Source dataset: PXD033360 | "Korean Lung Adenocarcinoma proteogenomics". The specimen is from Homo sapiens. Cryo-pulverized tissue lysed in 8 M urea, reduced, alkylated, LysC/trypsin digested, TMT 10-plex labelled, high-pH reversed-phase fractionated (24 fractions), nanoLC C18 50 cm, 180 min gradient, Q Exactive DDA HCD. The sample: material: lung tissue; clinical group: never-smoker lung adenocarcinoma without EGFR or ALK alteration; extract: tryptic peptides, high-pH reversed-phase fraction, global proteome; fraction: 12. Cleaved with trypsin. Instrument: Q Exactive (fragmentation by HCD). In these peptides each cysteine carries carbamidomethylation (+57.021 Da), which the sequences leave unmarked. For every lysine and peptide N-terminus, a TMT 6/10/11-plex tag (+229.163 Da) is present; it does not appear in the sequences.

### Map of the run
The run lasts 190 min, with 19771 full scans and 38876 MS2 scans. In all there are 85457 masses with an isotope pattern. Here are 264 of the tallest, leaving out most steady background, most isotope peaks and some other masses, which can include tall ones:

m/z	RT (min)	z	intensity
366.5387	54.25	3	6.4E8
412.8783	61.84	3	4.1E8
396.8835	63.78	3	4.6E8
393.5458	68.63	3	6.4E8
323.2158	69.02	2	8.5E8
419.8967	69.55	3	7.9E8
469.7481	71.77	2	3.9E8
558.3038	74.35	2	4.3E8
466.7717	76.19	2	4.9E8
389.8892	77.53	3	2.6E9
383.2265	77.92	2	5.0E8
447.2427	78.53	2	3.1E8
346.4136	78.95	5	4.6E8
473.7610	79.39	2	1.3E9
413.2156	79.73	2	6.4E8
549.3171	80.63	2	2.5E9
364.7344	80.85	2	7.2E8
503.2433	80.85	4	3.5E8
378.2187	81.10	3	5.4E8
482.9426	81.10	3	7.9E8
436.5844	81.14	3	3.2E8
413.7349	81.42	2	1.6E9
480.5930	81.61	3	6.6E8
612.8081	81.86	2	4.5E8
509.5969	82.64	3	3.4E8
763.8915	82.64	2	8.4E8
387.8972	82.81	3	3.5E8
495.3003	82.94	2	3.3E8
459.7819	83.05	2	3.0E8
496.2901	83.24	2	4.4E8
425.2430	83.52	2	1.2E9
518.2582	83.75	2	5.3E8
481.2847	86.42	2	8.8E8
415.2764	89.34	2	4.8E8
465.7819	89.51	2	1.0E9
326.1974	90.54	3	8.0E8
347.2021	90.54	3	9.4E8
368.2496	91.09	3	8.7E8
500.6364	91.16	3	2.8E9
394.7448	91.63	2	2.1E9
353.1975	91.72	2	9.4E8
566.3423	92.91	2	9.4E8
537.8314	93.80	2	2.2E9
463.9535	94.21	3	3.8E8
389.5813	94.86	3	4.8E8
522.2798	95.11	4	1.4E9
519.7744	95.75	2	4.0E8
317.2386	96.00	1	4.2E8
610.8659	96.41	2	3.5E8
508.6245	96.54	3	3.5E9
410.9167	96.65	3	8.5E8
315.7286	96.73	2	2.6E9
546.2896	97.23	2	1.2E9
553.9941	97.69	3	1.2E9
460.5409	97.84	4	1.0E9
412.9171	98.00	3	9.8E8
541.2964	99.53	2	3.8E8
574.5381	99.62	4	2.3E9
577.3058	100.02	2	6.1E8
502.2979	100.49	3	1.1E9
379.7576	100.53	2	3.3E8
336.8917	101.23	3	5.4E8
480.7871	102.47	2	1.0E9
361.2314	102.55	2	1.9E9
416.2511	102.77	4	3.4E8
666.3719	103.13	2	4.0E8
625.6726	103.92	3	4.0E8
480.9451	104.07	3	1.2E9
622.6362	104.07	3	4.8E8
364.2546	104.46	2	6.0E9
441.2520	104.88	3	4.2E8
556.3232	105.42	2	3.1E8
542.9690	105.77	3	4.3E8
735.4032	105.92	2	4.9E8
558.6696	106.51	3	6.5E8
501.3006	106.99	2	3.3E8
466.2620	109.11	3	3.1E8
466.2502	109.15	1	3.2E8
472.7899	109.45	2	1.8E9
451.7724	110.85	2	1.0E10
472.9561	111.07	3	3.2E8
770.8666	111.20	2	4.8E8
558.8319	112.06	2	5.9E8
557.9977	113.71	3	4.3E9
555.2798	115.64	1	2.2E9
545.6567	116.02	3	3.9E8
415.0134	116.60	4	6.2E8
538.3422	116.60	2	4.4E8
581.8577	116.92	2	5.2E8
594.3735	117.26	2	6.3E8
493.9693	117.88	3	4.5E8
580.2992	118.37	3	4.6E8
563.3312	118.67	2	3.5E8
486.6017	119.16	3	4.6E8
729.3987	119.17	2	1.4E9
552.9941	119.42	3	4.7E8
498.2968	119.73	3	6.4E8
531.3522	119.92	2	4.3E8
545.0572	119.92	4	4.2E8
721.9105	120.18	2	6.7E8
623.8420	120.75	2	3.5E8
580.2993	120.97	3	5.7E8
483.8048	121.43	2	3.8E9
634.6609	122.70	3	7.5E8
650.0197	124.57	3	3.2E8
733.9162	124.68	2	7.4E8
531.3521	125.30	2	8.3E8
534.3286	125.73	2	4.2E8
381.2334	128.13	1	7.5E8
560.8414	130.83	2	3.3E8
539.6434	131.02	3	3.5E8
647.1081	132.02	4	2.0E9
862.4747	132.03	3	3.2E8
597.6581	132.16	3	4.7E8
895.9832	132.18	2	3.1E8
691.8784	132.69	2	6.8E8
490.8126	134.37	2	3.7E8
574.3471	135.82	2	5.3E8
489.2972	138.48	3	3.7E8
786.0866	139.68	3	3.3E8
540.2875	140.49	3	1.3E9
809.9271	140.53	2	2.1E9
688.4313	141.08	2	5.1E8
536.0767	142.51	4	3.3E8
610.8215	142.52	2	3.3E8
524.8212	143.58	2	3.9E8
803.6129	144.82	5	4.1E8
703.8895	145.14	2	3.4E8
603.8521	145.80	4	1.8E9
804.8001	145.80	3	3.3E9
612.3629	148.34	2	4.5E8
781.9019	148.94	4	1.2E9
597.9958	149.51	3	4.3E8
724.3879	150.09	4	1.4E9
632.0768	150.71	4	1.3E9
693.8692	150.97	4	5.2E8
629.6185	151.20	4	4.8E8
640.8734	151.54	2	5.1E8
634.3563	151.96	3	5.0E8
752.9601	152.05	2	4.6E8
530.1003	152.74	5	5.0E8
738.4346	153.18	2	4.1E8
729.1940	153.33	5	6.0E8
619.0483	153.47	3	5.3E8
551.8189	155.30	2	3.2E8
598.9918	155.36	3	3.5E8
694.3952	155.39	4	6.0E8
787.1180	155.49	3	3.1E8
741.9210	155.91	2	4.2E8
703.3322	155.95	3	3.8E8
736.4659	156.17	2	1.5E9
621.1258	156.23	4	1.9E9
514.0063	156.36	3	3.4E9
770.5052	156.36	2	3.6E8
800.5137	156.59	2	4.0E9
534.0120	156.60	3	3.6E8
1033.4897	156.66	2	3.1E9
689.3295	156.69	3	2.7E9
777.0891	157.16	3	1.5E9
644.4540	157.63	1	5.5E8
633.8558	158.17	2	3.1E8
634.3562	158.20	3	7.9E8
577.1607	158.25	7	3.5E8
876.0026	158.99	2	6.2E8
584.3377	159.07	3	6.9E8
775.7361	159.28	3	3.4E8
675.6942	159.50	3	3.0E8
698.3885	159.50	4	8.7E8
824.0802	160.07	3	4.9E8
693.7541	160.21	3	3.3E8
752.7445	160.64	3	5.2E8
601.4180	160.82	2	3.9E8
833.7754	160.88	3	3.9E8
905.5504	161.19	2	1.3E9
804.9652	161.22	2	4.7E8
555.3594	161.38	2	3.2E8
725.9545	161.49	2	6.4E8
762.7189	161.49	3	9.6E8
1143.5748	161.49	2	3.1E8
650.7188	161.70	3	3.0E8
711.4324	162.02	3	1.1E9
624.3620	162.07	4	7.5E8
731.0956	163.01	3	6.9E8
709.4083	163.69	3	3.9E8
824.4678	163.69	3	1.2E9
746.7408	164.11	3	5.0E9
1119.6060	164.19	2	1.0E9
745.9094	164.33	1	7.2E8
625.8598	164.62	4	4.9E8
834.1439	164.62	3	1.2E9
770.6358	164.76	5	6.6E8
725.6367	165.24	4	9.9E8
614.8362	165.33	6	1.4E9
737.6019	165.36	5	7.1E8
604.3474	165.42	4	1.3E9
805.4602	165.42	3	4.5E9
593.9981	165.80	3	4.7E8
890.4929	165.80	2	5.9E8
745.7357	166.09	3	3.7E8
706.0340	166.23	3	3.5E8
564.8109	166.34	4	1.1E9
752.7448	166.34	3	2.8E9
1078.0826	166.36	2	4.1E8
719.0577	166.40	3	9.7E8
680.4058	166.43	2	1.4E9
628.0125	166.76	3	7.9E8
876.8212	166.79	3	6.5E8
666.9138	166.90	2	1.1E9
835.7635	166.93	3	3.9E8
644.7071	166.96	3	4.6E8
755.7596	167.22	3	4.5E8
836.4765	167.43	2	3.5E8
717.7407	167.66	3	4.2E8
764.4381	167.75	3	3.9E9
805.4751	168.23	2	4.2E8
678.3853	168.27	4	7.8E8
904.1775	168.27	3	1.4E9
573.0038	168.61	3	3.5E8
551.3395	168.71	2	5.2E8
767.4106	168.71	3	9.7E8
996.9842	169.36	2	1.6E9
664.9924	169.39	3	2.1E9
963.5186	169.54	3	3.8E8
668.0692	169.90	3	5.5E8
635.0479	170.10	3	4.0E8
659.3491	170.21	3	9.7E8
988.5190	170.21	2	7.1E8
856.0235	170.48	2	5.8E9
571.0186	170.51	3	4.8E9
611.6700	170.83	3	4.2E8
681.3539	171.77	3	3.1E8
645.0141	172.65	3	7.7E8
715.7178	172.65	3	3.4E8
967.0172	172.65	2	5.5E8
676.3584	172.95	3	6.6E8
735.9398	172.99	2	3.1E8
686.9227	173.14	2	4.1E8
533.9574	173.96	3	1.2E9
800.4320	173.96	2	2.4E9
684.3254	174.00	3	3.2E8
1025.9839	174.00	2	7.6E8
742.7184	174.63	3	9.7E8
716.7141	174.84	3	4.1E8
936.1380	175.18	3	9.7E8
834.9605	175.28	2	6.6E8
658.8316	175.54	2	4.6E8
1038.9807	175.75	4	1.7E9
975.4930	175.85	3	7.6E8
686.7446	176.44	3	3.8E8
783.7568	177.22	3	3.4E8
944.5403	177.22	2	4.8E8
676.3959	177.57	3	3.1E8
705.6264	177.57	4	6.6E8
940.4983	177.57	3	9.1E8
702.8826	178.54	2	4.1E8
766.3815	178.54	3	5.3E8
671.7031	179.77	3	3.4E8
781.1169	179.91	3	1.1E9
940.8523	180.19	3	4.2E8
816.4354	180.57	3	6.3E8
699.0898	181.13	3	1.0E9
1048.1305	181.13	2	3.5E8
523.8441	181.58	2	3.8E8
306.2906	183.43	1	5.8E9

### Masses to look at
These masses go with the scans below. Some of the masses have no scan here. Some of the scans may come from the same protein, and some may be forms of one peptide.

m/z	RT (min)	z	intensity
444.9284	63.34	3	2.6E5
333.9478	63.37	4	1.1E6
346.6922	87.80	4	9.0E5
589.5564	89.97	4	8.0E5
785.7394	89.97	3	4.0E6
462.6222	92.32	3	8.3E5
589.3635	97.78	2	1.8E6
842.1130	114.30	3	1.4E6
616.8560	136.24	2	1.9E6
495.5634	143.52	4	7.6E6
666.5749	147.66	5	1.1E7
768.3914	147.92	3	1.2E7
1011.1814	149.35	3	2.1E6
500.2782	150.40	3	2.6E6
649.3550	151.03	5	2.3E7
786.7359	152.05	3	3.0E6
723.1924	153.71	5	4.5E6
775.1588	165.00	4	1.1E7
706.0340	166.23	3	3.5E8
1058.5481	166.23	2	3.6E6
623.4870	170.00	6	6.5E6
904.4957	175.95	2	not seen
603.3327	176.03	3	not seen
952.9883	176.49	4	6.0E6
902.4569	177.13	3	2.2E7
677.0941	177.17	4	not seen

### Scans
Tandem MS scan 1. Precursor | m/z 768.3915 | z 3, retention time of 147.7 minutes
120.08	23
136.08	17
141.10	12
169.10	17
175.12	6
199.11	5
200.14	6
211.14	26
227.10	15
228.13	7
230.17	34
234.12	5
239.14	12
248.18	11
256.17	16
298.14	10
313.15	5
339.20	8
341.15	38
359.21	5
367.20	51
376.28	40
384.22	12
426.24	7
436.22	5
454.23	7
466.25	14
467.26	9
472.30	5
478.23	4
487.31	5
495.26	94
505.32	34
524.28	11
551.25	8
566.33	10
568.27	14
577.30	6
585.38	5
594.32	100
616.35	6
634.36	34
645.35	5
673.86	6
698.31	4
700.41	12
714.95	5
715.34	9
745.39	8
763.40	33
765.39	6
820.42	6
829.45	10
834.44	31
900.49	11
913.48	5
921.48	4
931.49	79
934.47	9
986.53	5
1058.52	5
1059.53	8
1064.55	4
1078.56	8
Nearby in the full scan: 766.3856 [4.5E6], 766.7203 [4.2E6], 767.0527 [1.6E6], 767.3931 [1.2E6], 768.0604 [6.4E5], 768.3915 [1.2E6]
Best hit: EILDEAYVM[+15.9949]AGVGSPYVSR isolated at M+2 [more likely than not, 75%]; alternatively something else [less likely, 25%]
What each peak is: {"136.08": "imm. Y", "175.12": "y1", "230.17": "intact tag", "359.21": "b1", "472.30": "b2", "524.28": "y4", "585.38": "b3", "700.41": "b4", "765.39": "y7", "829.45": "b5", "900.49": "b6", "921.48": "y9"}

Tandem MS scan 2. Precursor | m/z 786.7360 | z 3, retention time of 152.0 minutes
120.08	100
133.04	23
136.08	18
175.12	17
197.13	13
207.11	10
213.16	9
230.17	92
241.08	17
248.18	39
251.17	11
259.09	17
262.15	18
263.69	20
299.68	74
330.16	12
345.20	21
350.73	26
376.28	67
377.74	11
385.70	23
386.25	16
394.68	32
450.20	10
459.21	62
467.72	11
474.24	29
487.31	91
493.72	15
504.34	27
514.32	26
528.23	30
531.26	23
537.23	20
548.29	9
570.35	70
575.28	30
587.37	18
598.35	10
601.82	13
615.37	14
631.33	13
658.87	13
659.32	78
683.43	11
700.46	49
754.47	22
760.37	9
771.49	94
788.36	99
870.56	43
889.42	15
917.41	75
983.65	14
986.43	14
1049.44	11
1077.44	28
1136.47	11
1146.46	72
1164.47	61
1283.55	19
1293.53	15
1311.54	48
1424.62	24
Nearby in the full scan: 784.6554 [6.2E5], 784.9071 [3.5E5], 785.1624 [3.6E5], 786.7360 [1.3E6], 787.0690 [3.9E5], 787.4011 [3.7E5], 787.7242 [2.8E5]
Best hit: DEGQEECSFLVALM[+15.9949]QK [highly likely, 90%]
What each peak is: {"120.08": "imm. F", "133.04": "imm. C(cam)", "213.16": "internal LV", "230.17": "intact tag", "241.08": "internal EE-H2O", "259.09": "internal EE", "345.20": "b1", "376.28": "y1", "474.24": "b2", "487.31": "y2-NH3", "504.34": "y2", "531.26": "b3", "587.37": "y3-CH4SO", "631.33": "a4", "659.32": "b4", "700.46": "y4-CH4SO", "760.37": "a5", "771.49": "y5-CH4SO", "788.36": "b5", "870.56": "y6-CH4SO", "889.42": "a6", "917.41": "b6", "983.65": "y7-CH4SO", "1049.44": "a7", "1077.44": "b7", "1136.47": "a8", "1146.46": "b8-H2O", "1164.47": "b8", "1283.55": "a9", "1293.53": "b9-H2O", "1311.54": "b9", "1424.62": "b10"}

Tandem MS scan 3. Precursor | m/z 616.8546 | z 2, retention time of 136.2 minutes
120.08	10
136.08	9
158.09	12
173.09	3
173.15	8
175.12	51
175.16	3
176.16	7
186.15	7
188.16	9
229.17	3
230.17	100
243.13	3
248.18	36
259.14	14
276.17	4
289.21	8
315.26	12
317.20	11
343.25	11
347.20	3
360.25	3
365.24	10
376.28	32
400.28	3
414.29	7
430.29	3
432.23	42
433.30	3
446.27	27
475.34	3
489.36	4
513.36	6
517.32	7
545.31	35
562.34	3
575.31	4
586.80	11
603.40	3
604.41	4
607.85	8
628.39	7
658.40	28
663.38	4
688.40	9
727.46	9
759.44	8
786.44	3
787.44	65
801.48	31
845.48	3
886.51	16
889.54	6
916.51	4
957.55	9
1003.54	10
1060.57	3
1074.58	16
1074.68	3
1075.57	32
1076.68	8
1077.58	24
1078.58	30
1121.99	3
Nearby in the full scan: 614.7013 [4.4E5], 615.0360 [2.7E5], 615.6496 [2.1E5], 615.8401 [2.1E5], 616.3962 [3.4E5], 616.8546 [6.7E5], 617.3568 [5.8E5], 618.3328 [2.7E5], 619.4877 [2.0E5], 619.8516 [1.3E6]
Best hit: SDLIEVATR [almost certain, 99%]
What each peak is: {"158.09": "y1-NH3", "173.09": "internal AT", "175.12": "y1", "230.17": "intact tag", "243.13": "internal IE", "259.14": "y2-NH3", "276.17": "y2", "289.21": "a1", "317.20": "b1", "347.20": "y3", "432.23": "b2", "446.27": "y4", "517.32": "a3", "545.31": "b3", "575.31": "y5", "607.85": "parent-H2O(2+)", "658.40": "b4", "688.40": "y6", "759.44": "a5", "787.44": "b5", "801.48": "y7", "886.51": "b6", "916.51": "y8", "957.55": "b7"}

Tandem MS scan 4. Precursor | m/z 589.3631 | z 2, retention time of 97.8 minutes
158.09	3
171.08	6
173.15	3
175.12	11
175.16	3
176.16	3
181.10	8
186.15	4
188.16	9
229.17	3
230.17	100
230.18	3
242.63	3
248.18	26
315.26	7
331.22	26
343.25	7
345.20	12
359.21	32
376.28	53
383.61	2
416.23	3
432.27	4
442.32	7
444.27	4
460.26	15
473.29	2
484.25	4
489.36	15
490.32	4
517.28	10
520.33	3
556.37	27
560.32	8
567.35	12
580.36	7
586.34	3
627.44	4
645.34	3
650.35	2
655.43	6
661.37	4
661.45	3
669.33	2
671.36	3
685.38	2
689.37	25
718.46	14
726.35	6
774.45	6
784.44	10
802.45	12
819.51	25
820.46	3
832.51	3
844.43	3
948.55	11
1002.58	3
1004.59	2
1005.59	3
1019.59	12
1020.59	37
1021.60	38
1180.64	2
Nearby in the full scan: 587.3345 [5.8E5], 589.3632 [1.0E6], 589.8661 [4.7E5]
Best hit: ETGATIK [about even, 50%]; alternatively something else [about even, 50%]
What each peak is: {"230.17": "intact tag", "331.22": "a1", "359.21": "b1", "376.28": "y1", "432.27": "a2", "460.26": "b2", "489.36": "y2", "517.28": "b3", "580.36": "parent-H2O(2+)", "661.37": "a5", "661.45": "y4", "671.36": "b5-H2O", "689.37": "b5", "718.46": "y5", "774.45": "a6", "784.44": "b6-H2O", "802.45": "b6", "819.51": "y6"}

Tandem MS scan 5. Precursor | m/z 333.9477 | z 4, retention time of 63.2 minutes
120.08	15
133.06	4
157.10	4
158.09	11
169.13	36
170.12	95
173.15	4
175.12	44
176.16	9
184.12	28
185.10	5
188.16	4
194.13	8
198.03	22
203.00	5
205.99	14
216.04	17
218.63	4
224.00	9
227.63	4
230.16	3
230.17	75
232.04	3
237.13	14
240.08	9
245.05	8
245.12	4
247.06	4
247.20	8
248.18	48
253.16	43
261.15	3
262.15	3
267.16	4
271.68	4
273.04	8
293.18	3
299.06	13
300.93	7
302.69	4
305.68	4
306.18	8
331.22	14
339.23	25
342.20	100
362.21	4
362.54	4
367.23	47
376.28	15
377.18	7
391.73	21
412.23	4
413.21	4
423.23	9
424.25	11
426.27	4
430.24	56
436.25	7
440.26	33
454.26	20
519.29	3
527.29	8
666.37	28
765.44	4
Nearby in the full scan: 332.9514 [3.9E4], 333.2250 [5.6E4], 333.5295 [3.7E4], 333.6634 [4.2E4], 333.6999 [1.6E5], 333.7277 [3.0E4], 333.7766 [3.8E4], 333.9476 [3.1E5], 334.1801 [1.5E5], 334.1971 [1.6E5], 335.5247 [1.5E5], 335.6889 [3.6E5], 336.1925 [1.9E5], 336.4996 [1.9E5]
Best hit: HSPVPRPASR [almost certain, 99%]
What each peak is: {"158.09": "y1-NH3", "175.12": "y1", "184.12": "b1(2+)", "218.63": "b2-H2O(2+)", "227.63": "b2(2+)", "230.17": "intact tag", "245.12": "y2-NH3", "262.15": "y2", "267.16": "b3-H2O(2+)", "339.23": "a1", "342.20": "y6(2+)", "367.23": "b1", "391.73": "y7(2+)", "412.23": "y4-H2O", "413.21": "y4-NH3", "426.27": "a2", "430.24": "y4", "436.25": "b2-H2O", "440.26": "y8(2+)", "454.26": "b2", "666.37": "y6-NH3", "765.44": "y7-NH3"}

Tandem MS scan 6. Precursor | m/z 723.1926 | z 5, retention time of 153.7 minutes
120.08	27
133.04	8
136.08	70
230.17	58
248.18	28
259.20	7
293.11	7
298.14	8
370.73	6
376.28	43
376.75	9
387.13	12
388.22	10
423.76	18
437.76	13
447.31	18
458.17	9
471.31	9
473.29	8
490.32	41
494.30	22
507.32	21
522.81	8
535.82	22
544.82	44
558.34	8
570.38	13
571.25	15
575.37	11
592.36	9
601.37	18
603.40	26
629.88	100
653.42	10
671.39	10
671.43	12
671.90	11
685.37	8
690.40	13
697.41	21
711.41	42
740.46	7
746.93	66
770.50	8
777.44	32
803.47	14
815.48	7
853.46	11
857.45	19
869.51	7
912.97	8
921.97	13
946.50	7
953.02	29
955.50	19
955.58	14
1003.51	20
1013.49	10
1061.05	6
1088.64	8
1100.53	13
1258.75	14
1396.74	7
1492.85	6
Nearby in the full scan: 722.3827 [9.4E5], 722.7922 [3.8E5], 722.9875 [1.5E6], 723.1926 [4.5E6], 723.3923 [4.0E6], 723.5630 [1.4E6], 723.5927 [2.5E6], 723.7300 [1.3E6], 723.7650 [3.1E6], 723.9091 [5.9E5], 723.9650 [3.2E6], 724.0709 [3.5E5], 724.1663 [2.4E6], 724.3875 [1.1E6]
Best hit: RFGANVLTIGYAIYECPDKDEHLNK isolated at M+1 [almost certain, 99%]
What each peak is: {"120.08": "imm. F", "133.04": "imm. C(cam)", "136.08": "imm. Y", "230.17": "intact tag", "293.11": "internal YE", "370.73": "y4(2+)", "376.28": "y1", "387.13": "internal ECP", "388.22": "b5(2+)", "437.76": "b6(2+)", "473.29": "y2-NH3", "490.32": "y2", "494.30": "b7(2+)", "535.82": "b8-H2O(2+)", "544.82": "b8(2+)", "592.36": "b9-H2O(2+)", "601.37": "b9(2+)", "603.40": "y3", "629.88": "b10(2+)", "671.39": "y7(2+)", "671.90": "y7(2+)+i", "685.37": "internal PDKD", "711.41": "b11(2+)", "740.46": "y4", "746.93": "b12(2+)", "777.44": "y9(2+)", "803.47": "b13(2+)", "857.45": "y10(2+)", "869.51": "y5", "912.97": "y11-H2O(2+)", "921.97": "y11(2+)", "1003.51": "y12(2+)", "1088.64": "b8", "1258.75": "b10", "1492.85": "b12"}

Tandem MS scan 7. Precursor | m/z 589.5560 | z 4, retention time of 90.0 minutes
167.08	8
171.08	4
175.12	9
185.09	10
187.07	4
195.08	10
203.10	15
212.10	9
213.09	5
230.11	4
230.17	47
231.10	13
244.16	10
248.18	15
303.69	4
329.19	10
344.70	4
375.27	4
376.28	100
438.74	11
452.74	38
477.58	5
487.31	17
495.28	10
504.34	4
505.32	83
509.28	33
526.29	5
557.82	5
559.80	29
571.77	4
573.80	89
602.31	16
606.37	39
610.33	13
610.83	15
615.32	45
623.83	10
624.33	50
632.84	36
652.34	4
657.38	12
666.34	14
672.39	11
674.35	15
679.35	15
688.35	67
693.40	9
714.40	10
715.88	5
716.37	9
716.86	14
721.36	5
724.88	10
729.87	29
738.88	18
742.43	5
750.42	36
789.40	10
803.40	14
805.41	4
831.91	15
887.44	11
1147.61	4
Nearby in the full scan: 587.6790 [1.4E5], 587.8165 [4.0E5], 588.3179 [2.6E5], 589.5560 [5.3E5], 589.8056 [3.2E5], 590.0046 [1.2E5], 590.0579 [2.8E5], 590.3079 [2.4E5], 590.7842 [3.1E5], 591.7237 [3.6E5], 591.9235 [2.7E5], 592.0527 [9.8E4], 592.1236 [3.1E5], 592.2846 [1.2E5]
Best hit: TSNRSEIETQTEGSTEK [almost certain, 99%]
What each peak is: {"187.07": "internal EG", "203.10": "internal ET-CO", "212.10": "internal TQ-H2O", "213.09": "internal ET-H2O", "230.11": "internal TQ", "230.17": "intact tag", "231.10": "internal ET", "244.16": "y2-H2O(2+)", "303.69": "y3(2+)", "344.70": "b4(2+)", "376.28": "y1", "452.74": "b6(2+)", "487.31": "y2-H2O", "505.32": "y2", "509.28": "b7(2+)", "573.80": "b8(2+)", "606.37": "y3", "615.32": "b9-H2O(2+)", "624.33": "b9(2+)", "679.35": "b10-H2O(2+)", "688.35": "b10(2+)", "693.40": "y4", "729.87": "b11-H2O(2+)", "738.88": "b11(2+)", "750.42": "y5", "803.40": "b12(2+)", "831.91": "b13(2+)", "887.44": "b6-NH3"}

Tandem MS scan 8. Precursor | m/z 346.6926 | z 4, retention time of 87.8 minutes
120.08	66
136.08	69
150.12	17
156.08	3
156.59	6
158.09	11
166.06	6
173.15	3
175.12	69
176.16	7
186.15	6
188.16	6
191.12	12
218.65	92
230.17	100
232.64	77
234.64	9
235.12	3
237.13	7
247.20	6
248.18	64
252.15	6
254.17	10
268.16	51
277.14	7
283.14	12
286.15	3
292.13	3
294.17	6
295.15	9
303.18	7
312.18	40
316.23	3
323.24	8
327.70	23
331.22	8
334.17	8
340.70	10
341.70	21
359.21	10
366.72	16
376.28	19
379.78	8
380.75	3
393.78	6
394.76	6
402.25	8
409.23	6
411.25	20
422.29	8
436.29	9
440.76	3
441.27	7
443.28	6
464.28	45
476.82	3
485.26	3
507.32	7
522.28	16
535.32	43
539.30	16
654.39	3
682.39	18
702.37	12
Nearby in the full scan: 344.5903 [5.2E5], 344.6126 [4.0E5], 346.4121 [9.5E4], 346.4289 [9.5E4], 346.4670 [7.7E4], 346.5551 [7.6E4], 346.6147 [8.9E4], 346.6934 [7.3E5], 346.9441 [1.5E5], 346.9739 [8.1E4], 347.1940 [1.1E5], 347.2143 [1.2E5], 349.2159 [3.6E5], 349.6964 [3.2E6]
Best hit: PHAFYQVHR [almost certain, 99%]
What each peak is: {"120.08": "imm. F", "136.08": "imm. Y", "156.59": "y2(2+)", "158.09": "y1-NH3", "175.12": "y1", "230.17": "intact tag", "232.64": "b2(2+)", "237.13": "internal VH", "268.16": "b3(2+)", "292.13": "internal YQ", "294.17": "y2-H2O", "295.15": "y2-NH3", "312.18": "y2", "341.70": "b4(2+)", "411.25": "y3", "436.29": "a2", "464.28": "b2", "507.32": "a3", "522.28": "y4-NH3", "535.32": "b3", "539.30": "y4", "654.39": "a4", "682.39": "b4", "702.37": "y5"}

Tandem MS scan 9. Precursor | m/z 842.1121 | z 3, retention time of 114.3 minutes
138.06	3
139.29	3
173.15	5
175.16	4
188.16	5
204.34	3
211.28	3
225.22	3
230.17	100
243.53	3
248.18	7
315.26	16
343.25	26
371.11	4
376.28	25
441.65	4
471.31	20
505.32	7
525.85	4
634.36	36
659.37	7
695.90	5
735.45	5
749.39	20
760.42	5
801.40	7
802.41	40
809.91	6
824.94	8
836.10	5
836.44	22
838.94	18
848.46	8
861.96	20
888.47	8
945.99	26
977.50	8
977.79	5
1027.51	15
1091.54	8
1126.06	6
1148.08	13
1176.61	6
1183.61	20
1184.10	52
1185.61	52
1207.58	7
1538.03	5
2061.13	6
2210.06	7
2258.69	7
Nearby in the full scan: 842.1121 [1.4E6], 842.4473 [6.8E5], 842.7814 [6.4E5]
Best hit: LQSEDSAKTEEVDEEK [almost certain, 99%]
What each peak is: {"230.17": "intact tag", "315.26": "a1", "343.25": "b1", "376.28": "y1", "471.31": "b2", "505.32": "y2", "634.36": "y3", "659.37": "b8(2+)", "749.39": "y4", "802.41": "b5", "836.10": "parent-H2O(3+)", "836.44": "parent-NH3(3+)", "838.94": "b11(2+)", "848.46": "y5", "861.96": "y11(2+)", "888.47": "b12(2+)", "945.99": "b13(2+)", "977.50": "y6", "1027.51": "y14(2+)", "1091.54": "y15(2+)", "1207.58": "y8"}

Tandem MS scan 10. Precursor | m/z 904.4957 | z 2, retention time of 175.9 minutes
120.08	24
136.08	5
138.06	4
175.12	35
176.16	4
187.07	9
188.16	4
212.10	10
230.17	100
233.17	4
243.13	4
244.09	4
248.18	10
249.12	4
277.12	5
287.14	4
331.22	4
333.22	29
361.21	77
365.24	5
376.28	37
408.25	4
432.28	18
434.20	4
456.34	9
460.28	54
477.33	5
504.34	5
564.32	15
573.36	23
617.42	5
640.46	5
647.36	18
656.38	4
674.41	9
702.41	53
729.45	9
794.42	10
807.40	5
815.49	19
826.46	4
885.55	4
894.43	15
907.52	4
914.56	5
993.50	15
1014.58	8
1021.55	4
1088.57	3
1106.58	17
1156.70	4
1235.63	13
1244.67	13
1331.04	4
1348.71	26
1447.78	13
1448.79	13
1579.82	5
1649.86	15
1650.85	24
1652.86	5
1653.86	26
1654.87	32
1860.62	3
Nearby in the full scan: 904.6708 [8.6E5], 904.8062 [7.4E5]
Best hit: MVLEIVSGGELFER [almost certain, 99%]
What each peak is: {"120.08": "imm. F", "175.12": "y1", "187.07": "internal GE", "230.17": "intact tag", "243.13": "internal LE", "244.09": "internal GGE", "249.12": "internal FE-CO", "277.12": "internal FE", "287.14": "y2-NH3", "333.22": "a1", "361.21": "b1", "432.28": "a2", "434.20": "y3-NH3", "460.28": "b2", "564.32": "y4", "573.36": "b3", "674.41": "a4", "702.41": "b4", "807.40": "y7", "815.49": "b5", "894.43": "y8", "914.56": "b6", "993.50": "y9", "1088.57": "y10-H2O", "1106.58": "y10", "1235.63": "y11", "1244.67": "b10", "1348.71": "y12", "1447.78": "y13", "1448.79": "y13+i"}

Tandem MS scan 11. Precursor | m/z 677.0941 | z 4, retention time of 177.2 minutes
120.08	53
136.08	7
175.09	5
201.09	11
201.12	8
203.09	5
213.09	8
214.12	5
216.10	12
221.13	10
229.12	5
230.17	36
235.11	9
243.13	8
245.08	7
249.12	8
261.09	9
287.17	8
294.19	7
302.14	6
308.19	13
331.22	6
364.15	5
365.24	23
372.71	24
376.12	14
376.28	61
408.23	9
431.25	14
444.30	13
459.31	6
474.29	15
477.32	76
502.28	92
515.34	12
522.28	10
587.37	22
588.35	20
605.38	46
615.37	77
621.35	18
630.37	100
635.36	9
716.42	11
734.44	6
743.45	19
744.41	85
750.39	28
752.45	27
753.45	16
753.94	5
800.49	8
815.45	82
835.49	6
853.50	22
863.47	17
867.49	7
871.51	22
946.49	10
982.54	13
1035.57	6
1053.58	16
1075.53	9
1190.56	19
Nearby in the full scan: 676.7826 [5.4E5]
Best hit: GGSAIEAMEDFTGGVAETFQTK isolated at M+1 [almost certain, 99%]
What each peak is: {"120.08": "imm. F", "175.09": "internal AM-CO", "201.09": "internal EA", "203.09": "internal AM", "214.12": "internal GGV", "216.10": "internal GSA", "221.13": "internal FT-CO", "230.17": "intact tag", "243.13": "internal IE", "245.08": "internal ED", "249.12": "internal FT", "261.09": "internal ME", "294.19": "y3-H2O(2+)", "302.14": "internal AET", "364.15": "internal DFT", "376.12": "internal MED", "376.28": "y1", "431.25": "b3", "459.31": "y2-H2O", "474.29": "a4", "477.32": "y2", "502.28": "b4", "587.37": "y3-H2O", "588.35": "y3-NH3", "605.38": "y3", "615.37": "b5", "716.42": "a6", "734.44": "y4-H2O", "744.41": "b6", "752.45": "y4", "815.45": "b7", "835.49": "y5-H2O", "853.50": "y5", "946.49": "b8", "982.54": "y6", "1035.57": "y7-H2O", "1053.58": "y7", "1075.53": "b9", "1190.56": "b10"}

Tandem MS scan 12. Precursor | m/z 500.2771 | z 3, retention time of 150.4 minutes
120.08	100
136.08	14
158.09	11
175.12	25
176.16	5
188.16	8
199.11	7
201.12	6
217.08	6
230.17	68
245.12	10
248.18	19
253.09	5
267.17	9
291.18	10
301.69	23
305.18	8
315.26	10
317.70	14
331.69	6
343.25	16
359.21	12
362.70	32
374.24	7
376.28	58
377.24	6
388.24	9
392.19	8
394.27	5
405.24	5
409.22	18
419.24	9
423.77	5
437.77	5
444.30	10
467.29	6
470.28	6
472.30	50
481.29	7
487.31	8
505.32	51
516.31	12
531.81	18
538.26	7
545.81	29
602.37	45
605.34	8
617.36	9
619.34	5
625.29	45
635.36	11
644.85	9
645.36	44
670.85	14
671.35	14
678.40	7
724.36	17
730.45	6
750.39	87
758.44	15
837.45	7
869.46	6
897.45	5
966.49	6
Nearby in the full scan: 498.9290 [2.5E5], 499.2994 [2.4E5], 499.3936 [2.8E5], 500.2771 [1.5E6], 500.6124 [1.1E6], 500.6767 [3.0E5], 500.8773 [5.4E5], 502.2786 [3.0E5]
Best hit: FRELVSEFSR [almost certain, 99%]
What each peak is: {"120.08": "imm. F", "158.09": "y1-NH3", "175.12": "y1", "230.17": "intact tag", "245.12": "y2-NH3", "267.17": "b2(2+)", "331.69": "b3(2+)", "377.24": "b1", "388.24": "b4(2+)", "392.19": "y3-NH3", "409.22": "y3", "437.77": "b5(2+)", "481.29": "b6(2+)", "516.31": "b2-NH3", "538.26": "y4", "545.81": "b7(2+)", "619.34": "b8(2+)", "625.29": "y5", "645.36": "b3-NH3", "724.36": "y6", "758.44": "b4-NH3", "837.45": "y7", "966.49": "y8"}

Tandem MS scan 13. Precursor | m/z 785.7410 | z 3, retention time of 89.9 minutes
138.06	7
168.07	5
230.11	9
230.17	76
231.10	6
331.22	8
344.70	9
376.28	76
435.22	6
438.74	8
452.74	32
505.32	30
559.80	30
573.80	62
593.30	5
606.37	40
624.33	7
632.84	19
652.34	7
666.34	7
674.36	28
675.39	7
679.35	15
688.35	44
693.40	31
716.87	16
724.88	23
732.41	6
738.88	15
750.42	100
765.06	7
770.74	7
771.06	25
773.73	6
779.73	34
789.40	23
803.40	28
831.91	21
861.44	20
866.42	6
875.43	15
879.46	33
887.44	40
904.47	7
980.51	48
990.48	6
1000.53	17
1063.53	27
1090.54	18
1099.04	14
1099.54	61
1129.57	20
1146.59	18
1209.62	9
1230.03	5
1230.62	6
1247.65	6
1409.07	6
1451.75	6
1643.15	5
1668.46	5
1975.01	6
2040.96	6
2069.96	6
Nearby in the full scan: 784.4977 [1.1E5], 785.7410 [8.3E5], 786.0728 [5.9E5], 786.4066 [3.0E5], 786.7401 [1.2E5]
The same neutral mass as scan 7, in a different charge state and at about the same time. Recurring here: that scan's b11(2+), b12(2+), b13(2+), y1, y2, y3, y4 and y5.
Best hit: TSNRSEIETQTEGSTEK [almost certain, 99%]
What each peak is: {"230.11": "internal TQ", "230.17": "intact tag", "231.10": "internal ET", "331.22": "b1", "344.70": "b4(2+)", "376.28": "y1", "452.74": "b6(2+)", "505.32": "y2", "573.80": "b8(2+)", "606.37": "y3", "624.33": "b9(2+)", "675.39": "y4-H2O", "679.35": "b10-H2O(2+)", "688.35": "b10(2+)", "693.40": "y4", "732.41": "y5-H2O", "738.88": "b11(2+)", "750.42": "y5", "779.73": "parent-H2O(3+)", "803.40": "b12(2+)", "831.91": "b13(2+)", "866.42": "b14-H2O(2+)", "875.43": "b14(2+)", "879.46": "y6", "887.44": "b6-NH3", "904.47": "b6", "980.51": "y7", "990.48": "b16(2+)", "1000.53": "b7-NH3", "1129.57": "b8-NH3", "1146.59": "b8", "1209.62": "y9", "1230.62": "b9-NH3", "1247.65": "b9", "1451.75": "y11"}

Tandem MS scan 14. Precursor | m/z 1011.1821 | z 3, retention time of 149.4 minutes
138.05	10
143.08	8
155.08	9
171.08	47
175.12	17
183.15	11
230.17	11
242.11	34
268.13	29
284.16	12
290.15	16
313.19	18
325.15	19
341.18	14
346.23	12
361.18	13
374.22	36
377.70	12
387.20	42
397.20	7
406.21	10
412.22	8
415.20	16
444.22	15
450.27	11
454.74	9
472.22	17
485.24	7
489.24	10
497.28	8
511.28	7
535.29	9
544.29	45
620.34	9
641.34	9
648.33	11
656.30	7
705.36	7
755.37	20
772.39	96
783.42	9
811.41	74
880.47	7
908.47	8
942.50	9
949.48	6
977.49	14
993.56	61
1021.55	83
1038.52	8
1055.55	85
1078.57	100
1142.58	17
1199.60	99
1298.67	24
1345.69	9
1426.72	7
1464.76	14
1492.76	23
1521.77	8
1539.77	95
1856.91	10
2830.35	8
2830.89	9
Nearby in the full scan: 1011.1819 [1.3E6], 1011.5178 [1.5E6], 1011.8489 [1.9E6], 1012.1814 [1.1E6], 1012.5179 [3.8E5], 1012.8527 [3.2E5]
Best hit: GSP[+15.9949]GPP[+15.9949]GPIGPP[+15.9949]GFP[+15.9949]GAVGSP[+15.9949]GLP[+15.9949]GLQGER [more likely than not, 70%]; alternatively something else [less likely, 30%]
What each peak is: {"143.08": "internal P[+15.9949]G-CO", "155.08": "internal GP", "171.08": "internal P[+15.9949]G", "175.12": "y1", "230.17": "intact tag", "242.11": "internal P[+15.9949]GA", "268.13": "internal P[+15.9949]GP", "284.16": "internal P[+15.9949]GL", "325.15": "internal GPP[+15.9949]G", "341.18": "internal P[+15.9949]GAV", "346.23": "a2", "361.18": "y3", "374.22": "b2", "397.20": "internal P[+15.9949]GLP[+15.9949]", "412.22": "internal P[+15.9949]GLQ", "415.20": "internal PP[+15.9949]GF", "472.22": "y4-NH3", "485.24": "internal P[+15.9949]GAVGS", "489.24": "y4", "535.29": "internal PP[+15.9949]GPIG", "544.29": "b4", "641.34": "b5", "705.36": "y15-NH3(2+)", "755.37": "y7-NH3", "772.39": "y7", "783.42": "a7", "811.41": "b7", "880.47": "a8", "908.47": "b8", "942.50": "y9", "977.49": "y20(2+)", "993.56": "a9", "1021.55": "b9", "1038.52": "y10-NH3", "1055.55": "y10", "1078.57": "b10", "1142.58": "y11", "1199.60": "y12", "1298.67": "y13", "1345.69": "b13", "1426.72": "y15", "1464.76": "a14", "1492.76": "b14", "1521.77": "y16-H2O", "1539.77": "y16", "1856.91": "y19"}

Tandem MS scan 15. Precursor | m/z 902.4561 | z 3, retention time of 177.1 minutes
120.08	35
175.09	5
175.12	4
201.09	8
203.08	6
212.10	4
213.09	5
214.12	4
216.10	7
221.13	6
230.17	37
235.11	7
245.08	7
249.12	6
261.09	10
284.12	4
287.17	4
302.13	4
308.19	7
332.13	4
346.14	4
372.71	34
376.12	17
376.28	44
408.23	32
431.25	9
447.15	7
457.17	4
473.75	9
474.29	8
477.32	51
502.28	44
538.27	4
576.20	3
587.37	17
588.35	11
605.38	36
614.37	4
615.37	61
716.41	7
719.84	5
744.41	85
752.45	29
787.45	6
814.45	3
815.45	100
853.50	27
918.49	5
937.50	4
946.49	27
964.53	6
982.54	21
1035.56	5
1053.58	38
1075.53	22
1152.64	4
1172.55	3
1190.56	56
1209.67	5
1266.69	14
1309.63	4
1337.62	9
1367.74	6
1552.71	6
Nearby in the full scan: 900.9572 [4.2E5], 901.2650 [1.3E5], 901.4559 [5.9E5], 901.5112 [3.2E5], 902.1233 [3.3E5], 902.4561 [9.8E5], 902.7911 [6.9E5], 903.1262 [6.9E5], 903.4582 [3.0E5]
Best hit: GGSAIEAMEDFTGGVAETFQTK isolated at M+1 [almost certain, 99%]
What each peak is: {"120.08": "imm. F", "175.09": "internal AM-CO", "201.09": "internal EA", "203.08": "internal AM", "214.12": "internal GGV", "216.10": "internal GSA", "221.13": "internal FT-CO", "230.17": "intact tag", "245.08": "internal ED", "249.12": "internal FT", "261.09": "internal ME", "284.12": "internal AET-H2O", "302.13": "internal AET", "332.13": "internal EAM", "376.12": "internal MED", "376.28": "y1", "431.25": "b3", "447.15": "internal AMED", "474.29": "a4", "477.32": "y2", "502.28": "b4", "587.37": "y3-H2O", "588.35": "y3-NH3", "605.38": "y3", "615.37": "b5", "716.41": "a6", "744.41": "b6", "752.45": "y4", "787.45": "a7", "815.45": "b7", "853.50": "y5", "918.49": "a8", "946.49": "b8", "964.53": "y6-H2O", "982.54": "y6", "1035.56": "y7-H2O", "1053.58": "y7", "1075.53": "b9", "1152.64": "y8", "1172.55": "b10-H2O", "1190.56": "b10", "1209.67": "y9", "1266.69": "y10", "1309.63": "a11", "1337.62": "b11", "1367.74": "y11", "1552.71": "b14"}

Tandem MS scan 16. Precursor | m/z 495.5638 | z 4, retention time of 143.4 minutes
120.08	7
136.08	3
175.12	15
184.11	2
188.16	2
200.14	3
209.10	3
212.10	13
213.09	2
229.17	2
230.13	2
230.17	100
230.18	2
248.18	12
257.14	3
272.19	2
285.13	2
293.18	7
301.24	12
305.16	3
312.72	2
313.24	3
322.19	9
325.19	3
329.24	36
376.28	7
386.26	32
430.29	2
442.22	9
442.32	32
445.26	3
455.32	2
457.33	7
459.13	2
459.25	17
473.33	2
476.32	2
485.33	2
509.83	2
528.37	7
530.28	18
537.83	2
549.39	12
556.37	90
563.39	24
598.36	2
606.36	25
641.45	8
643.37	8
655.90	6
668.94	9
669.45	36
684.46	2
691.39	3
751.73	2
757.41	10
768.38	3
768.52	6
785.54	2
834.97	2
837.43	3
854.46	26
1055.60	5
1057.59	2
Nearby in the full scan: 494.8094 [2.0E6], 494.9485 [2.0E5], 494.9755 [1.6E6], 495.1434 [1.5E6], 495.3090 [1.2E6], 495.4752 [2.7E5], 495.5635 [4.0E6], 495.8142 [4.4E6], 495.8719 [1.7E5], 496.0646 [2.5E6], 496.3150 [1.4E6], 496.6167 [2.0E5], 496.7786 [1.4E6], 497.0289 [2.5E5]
Best hit: VLNIVKPNIAHFR [almost certain, 99%]
What each peak is: {"120.08": "imm. F", "175.12": "y1", "184.11": "internal PN-CO", "209.10": "internal AH", "212.10": "internal PN", "230.13": "y3(2+)", "230.17": "intact tag", "257.14": "internal HF-CO", "285.13": "internal HF", "301.24": "a1", "305.16": "y2-NH3", "322.19": "y2", "325.19": "internal PNI", "329.24": "b1", "442.22": "y3-NH3", "442.32": "b2", "455.32": "internal KP", "457.33": "internal VK", "459.25": "y3", "528.37": "a3", "530.28": "y4", "556.37": "b3", "563.39": "b6(2+)", "606.36": "y8(2+)", "641.45": "a4", "643.37": "y5", "655.90": "y9(2+)", "668.94": "b8(2+)", "669.45": "b4", "684.46": "internal NIVK", "757.41": "y6", "768.52": "b5", "837.43": "y7-NH3", "854.46": "y7"}

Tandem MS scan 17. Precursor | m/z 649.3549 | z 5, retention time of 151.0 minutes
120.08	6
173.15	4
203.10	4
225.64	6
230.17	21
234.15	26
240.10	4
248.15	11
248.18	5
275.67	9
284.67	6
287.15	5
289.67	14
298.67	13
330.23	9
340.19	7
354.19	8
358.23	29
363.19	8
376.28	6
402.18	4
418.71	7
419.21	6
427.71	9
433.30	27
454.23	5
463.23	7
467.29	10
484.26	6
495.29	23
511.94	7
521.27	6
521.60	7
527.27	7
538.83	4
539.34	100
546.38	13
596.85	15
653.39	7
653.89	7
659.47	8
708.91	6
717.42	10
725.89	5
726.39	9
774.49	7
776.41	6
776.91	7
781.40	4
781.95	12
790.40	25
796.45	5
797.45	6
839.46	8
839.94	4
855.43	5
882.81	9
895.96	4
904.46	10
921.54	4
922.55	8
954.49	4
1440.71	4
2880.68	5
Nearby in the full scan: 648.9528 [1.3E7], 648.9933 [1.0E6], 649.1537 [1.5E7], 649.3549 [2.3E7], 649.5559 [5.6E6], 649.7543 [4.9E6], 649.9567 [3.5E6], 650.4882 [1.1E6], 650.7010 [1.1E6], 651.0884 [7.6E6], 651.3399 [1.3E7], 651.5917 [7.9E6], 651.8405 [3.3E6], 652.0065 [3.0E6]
Best hit: QHTEEAIRQQEVEQLDFRDLLGK isolated at M+2 [almost certain, 99%]
What each peak is: {"120.08": "imm. F", "230.17": "intact tag", "248.15": "b2(2+)", "289.67": "b3-H2O(2+)", "298.67": "b3(2+)", "330.23": "y4(2+)", "354.19": "b4-H2O(2+)", "358.23": "b1", "363.19": "b4(2+)", "376.28": "y1", "418.71": "b5-H2O(2+)", "419.21": "b5-NH3(2+)", "427.71": "b5(2+)", "433.30": "y2", "454.23": "b6-H2O(2+)", "463.23": "b6(2+)", "467.29": "a2", "484.26": "b10(3+)", "495.29": "b2", "527.27": "b11(3+)", "539.34": "y7(2+)", "546.38": "y3", "596.85": "y8(2+)", "653.39": "y9(2+)", "653.89": "y9(2+)+i", "659.47": "y4", "708.91": "y10-NH3(2+)", "717.42": "y10(2+)", "725.89": "b10(2+)", "726.39": "b10(2+)+i", "774.49": "y5", "781.40": "b11-H2O(2+)", "781.95": "y11(2+)", "790.40": "b11(2+)", "796.45": "y18(3+)", "839.46": "y19(3+)", "839.94": "b12(2+)", "904.46": "b13(2+)"}

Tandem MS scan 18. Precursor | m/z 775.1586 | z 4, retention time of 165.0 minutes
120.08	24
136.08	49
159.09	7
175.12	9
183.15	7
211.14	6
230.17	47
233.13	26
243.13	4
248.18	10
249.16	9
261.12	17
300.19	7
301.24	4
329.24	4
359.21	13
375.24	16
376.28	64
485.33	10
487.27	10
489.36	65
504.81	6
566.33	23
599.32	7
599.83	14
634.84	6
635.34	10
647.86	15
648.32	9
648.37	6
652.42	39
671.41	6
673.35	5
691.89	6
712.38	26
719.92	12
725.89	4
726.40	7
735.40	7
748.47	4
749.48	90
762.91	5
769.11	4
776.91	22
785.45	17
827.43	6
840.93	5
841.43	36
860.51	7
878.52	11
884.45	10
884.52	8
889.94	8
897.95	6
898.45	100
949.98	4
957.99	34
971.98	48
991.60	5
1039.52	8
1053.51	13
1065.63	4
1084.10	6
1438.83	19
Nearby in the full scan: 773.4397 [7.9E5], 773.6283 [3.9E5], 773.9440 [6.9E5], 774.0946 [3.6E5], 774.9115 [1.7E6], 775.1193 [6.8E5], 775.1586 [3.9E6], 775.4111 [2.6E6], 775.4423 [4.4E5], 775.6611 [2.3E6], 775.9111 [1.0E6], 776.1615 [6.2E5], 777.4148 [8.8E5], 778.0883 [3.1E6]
Best hit: not identified

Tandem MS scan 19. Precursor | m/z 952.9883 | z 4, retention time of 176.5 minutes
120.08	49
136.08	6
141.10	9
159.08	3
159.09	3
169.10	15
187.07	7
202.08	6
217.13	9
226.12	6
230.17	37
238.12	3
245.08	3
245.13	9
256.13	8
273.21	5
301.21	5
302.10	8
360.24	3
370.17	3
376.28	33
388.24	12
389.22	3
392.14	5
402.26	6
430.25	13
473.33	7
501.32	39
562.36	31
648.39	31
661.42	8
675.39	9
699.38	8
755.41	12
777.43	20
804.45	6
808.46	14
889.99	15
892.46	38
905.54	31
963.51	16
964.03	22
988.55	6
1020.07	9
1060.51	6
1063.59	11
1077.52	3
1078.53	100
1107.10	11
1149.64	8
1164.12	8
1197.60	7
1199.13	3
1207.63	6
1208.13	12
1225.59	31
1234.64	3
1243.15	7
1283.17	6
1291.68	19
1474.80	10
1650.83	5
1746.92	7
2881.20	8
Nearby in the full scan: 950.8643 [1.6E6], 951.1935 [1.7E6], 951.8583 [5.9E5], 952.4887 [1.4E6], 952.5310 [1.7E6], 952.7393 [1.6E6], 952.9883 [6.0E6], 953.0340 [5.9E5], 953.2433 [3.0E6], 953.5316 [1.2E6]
Best hit: GTLFEDADFPASNSSLFYSERPQIPFVWK isolated at M+2 [more likely than not, 80%]; alternatively GTLFEDADFPASN[+0.9840]SSLFYSERPQIPFVWK isolated at M+1 [less likely, 5%]
Deamidation and a 13C precursor both add about 1 Da.
What each peak is for the first candidate: {"120.08": "imm. F", "136.08": "imm. Y", "141.10": "internal PA-CO", "159.08": "internal AS", "159.09": "imm. W", "169.10": "internal PA", "187.07": "internal DA", "202.08": "internal SN", "217.13": "internal FP-CO", "226.12": "internal PQ", "230.17": "intact tag", "238.12": "internal PAS-H2O", "245.08": "internal ED", "245.13": "internal FP", "256.13": "internal PAS", "302.10": "internal DAD", "360.24": "a2", "370.17": "internal PASN", "376.28": "y1", "388.24": "b2", "392.14": "internal FED", "473.33": "a3", "501.32": "b3", "562.36": "y2", "648.39": "b4", "661.42": "y3", "777.43": "b5", "808.46": "y11(2+)", "889.99": "y12(2+)", "892.46": "b6", "905.54": "y5", "1020.07": "y14(2+)", "1060.51": "b8-H2O", "1063.59": "y15(2+)", "1078.53": "b8", "1107.10": "y16(2+)", "1164.12": "y17(2+)", "1197.60": "a9", "1199.13": "y18-NH3(2+)", "1207.63": "y18(2+)", "1208.13": "y18(2+)+i", "1225.59": "b9", "1234.64": "y19-NH3(2+)", "1243.15": "y19(2+)", "1283.17": "y20-NH3(2+)", "1291.68": "y20(2+)"}

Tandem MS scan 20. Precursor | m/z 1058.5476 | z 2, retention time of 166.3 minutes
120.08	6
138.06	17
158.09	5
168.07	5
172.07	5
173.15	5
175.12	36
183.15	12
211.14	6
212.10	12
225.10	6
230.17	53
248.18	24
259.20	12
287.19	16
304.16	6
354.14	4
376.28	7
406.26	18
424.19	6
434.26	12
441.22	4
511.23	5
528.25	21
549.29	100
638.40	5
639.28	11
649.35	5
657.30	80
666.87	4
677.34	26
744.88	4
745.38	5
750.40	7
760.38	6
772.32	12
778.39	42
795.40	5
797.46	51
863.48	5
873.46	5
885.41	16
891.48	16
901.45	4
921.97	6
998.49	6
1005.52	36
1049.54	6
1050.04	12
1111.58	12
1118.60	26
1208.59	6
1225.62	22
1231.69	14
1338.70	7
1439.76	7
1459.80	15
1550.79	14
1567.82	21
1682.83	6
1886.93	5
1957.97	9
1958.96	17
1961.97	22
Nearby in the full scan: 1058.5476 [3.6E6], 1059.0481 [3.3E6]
Best hit: GFDQTINLILDESHER [almost certain, 99%]
What each peak is: {"120.08": "imm. F", "158.09": "y1-NH3", "175.12": "y1", "225.10": "internal SH", "230.17": "intact tag", "259.20": "a1", "287.19": "b1", "304.16": "y2", "354.14": "internal ESH", "406.26": "a2", "424.19": "y3-NH3", "434.26": "b2", "441.22": "y3", "511.23": "y4-NH3", "528.25": "y4", "549.29": "b3", "639.28": "y5-H2O", "649.35": "a4", "657.30": "y5", "677.34": "b4", "750.40": "a5", "760.38": "b5-H2O", "772.32": "y6", "778.39": "b5", "863.48": "a6", "873.46": "b6-H2O", "885.41": "y7", "891.48": "b6", "998.49": "y8", "1005.52": "b7", "1049.54": "parent-H2O(2+)", "1050.04": "parent-NH3(2+)", "1111.58": "y9", "1118.60": "b8", "1208.59": "y10-NH3", "1225.62": "y10", "1231.69": "b9", "1338.70": "y11", "1439.76": "y12", "1459.80": "b11", "1550.79": "y13-NH3", "1567.82": "y13", "1682.83": "y14"}

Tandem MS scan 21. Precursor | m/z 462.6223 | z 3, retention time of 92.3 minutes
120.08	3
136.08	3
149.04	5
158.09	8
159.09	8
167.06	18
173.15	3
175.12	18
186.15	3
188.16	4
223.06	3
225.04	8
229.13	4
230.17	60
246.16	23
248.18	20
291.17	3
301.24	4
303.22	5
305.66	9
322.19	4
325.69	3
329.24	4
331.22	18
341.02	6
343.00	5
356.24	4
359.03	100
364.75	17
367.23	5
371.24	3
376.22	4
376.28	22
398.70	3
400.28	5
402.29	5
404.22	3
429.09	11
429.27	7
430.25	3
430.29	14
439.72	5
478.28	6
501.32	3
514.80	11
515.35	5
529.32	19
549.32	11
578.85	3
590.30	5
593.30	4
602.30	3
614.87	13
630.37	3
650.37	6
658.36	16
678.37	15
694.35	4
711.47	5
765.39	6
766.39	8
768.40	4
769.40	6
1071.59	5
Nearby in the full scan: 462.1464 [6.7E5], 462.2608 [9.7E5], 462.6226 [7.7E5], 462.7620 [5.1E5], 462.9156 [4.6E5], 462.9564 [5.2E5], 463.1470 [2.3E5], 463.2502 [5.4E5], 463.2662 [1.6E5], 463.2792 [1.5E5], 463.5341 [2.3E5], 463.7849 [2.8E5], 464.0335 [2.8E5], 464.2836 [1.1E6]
Best hit: VAEEPVRK [almost certain, 98%]
What each peak is: {"230.17": "intact tag", "301.24": "a1", "329.24": "b1", "356.24": "y4-NH3(2+)", "364.75": "y4(2+)", "376.28": "y1", "400.28": "b2", "429.27": "y5(2+)", "501.32": "a3", "515.35": "y2-NH3", "529.32": "b3", "630.37": "a4", "658.36": "b4", "711.47": "y4-NH3"}

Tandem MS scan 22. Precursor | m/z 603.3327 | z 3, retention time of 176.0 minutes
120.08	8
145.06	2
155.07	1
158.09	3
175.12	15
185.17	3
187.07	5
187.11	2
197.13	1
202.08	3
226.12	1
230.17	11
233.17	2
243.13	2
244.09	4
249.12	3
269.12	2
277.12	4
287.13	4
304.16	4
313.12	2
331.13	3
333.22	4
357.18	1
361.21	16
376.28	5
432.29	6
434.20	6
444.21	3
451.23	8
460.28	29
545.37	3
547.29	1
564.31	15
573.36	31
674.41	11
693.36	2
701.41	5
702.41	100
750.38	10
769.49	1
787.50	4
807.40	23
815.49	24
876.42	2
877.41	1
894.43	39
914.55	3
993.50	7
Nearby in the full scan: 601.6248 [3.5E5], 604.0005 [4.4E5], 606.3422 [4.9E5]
The same neutral mass as scan 10, in a different charge state and at about the same time. Shared peaks include that scan's b4, b5, b6, y1, y4, y7, y8 and y9.
Best hit: MVLEIVSGGELFER [almost certain, 99%]
What each peak is: {"120.08": "imm. F", "145.06": "internal SG", "158.09": "y1-NH3", "175.12": "y1", "187.07": "internal GE", "187.11": "internal VS", "202.08": "internal SGG", "226.12": "y3(2+)", "230.17": "intact tag", "243.13": "internal LE", "244.09": "internal GGE", "249.12": "internal FE-CO", "277.12": "internal FE", "287.13": "y2-NH3", "304.16": "y2", "331.13": "internal SGGE", "333.22": "a1", "357.18": "internal GGEL", "361.21": "b1", "432.29": "a2", "434.20": "y3-NH3", "451.23": "y3", "460.28": "b2", "545.37": "a3", "547.29": "y4-NH3", "564.31": "y4", "573.36": "b3", "674.41": "a4", "693.36": "y5", "702.41": "b4", "750.38": "y6", "787.50": "a5", "807.40": "y7", "815.49": "b5", "876.42": "y8-H2O", "877.41": "y8-NH3", "894.43": "y8", "914.55": "b6", "993.50": "y9"}

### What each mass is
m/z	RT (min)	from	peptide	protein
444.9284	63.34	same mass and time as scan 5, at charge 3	HSPVPRPASR	NFATC2
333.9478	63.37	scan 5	HSPVPRPASR	NFATC2
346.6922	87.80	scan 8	PHAFYQVHR	NFATC2 (or a close relative)
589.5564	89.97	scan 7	TSNRSEIETQTEGSTEK	OPTN
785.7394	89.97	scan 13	TSNRSEIETQTEGSTEK	OPTN
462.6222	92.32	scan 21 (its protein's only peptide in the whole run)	VAEEPVRK	HAGHL (rests on one peptide)
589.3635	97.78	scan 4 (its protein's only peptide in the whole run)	ETGATIK (uncertain)	NOVA1 (or a close relative), if the peptide is right (rests on one peptide)
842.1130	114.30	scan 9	LQSEDSAKTEEVDEEK	BAZ1B
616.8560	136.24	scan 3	SDLIEVATR	BAZ1B
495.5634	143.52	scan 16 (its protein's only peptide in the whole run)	VLNIVKPNIAHFR	TAMM41 (rests on one peptide)
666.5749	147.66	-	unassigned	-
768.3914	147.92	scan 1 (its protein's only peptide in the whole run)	EILDEAYVM[+15.9949]AGVGSPYVSR isolated at M+2 (uncertain)	ERBB2, if the peptide is right (rests on one peptide)
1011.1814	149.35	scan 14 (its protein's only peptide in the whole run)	GSP[+15.9949]GPP[+15.9949]GPIGPP[+15.9949]GFP[+15.9949]GAVGSP[+15.9949]GLP[+15.9949]GLQGER (uncertain)	COL16A1, if the peptide is right (rests on one peptide)
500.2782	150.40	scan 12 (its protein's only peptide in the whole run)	FRELVSEFSR	ERBB2 (rests on one peptide)
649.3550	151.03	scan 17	QHTEEAIRQQEVEQLDFRDLLGK isolated at M+2	MYLK
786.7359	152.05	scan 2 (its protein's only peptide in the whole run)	DEGQEECSFLVALM[+15.9949]QK	CAPN9 (rests on one peptide)
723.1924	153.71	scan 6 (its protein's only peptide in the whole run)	RFGANVLTIGYAIYECPDKDEHLNK isolated at M+1	CAPN9 (rests on one peptide)
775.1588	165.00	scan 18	unassigned	-
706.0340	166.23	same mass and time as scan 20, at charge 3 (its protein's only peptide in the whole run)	GFDQTINLILDESHER	LSM8 (rests on one peptide)
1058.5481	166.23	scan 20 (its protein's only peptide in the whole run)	GFDQTINLILDESHER	LSM8 (rests on one peptide)
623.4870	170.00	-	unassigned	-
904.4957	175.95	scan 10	MVLEIVSGGELFER	MYLK
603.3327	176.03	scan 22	MVLEIVSGGELFER	MYLK
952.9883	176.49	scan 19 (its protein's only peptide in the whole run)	GTLFEDADFPASNSSLFYSERPQIPFVWK isolated at M+2 (uncertain)	CAPN9 (rests on one peptide)
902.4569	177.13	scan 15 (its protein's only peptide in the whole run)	GGSAIEAMEDFTGGVAETFQTK isolated at M+1	CAPN9 (rests on one peptide)
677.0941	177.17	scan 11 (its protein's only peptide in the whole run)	GGSAIEAMEDFTGGVAETFQTK isolated at M+1	CAPN9 (rests on one peptide)

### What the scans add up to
- Scans 2, 6, 11, 15 and 19: 4 peptides of Calpain-9 (CAPN9, O14815). These scans cover residues 40-68, 189-210, 388-403 and 410-434 of its 690 residues.
- Scans 3 and 9: 2 peptides of Tyrosine-protein kinase BAZ1B (BAZ1B, Q9UIG0). These scans cover residues 1057-1065 and 1122-1137 of its 1483 residues.
- Scans 5 and 8: 2 peptides of Nuclear factor of activated T-cells, cytoplasmic 2 (NFATC2, Q13469). These scans cover residues 235-244 and 470-478 of its 925 residues. 1 of the peptides could also come from a close relative.
- Scans 10, 17 and 22: 2 peptides of Myosin light chain kinase, smooth muscle (MYLK, Q15746). These scans cover residues 881-903 and 1536-1549 of its 1914 residues.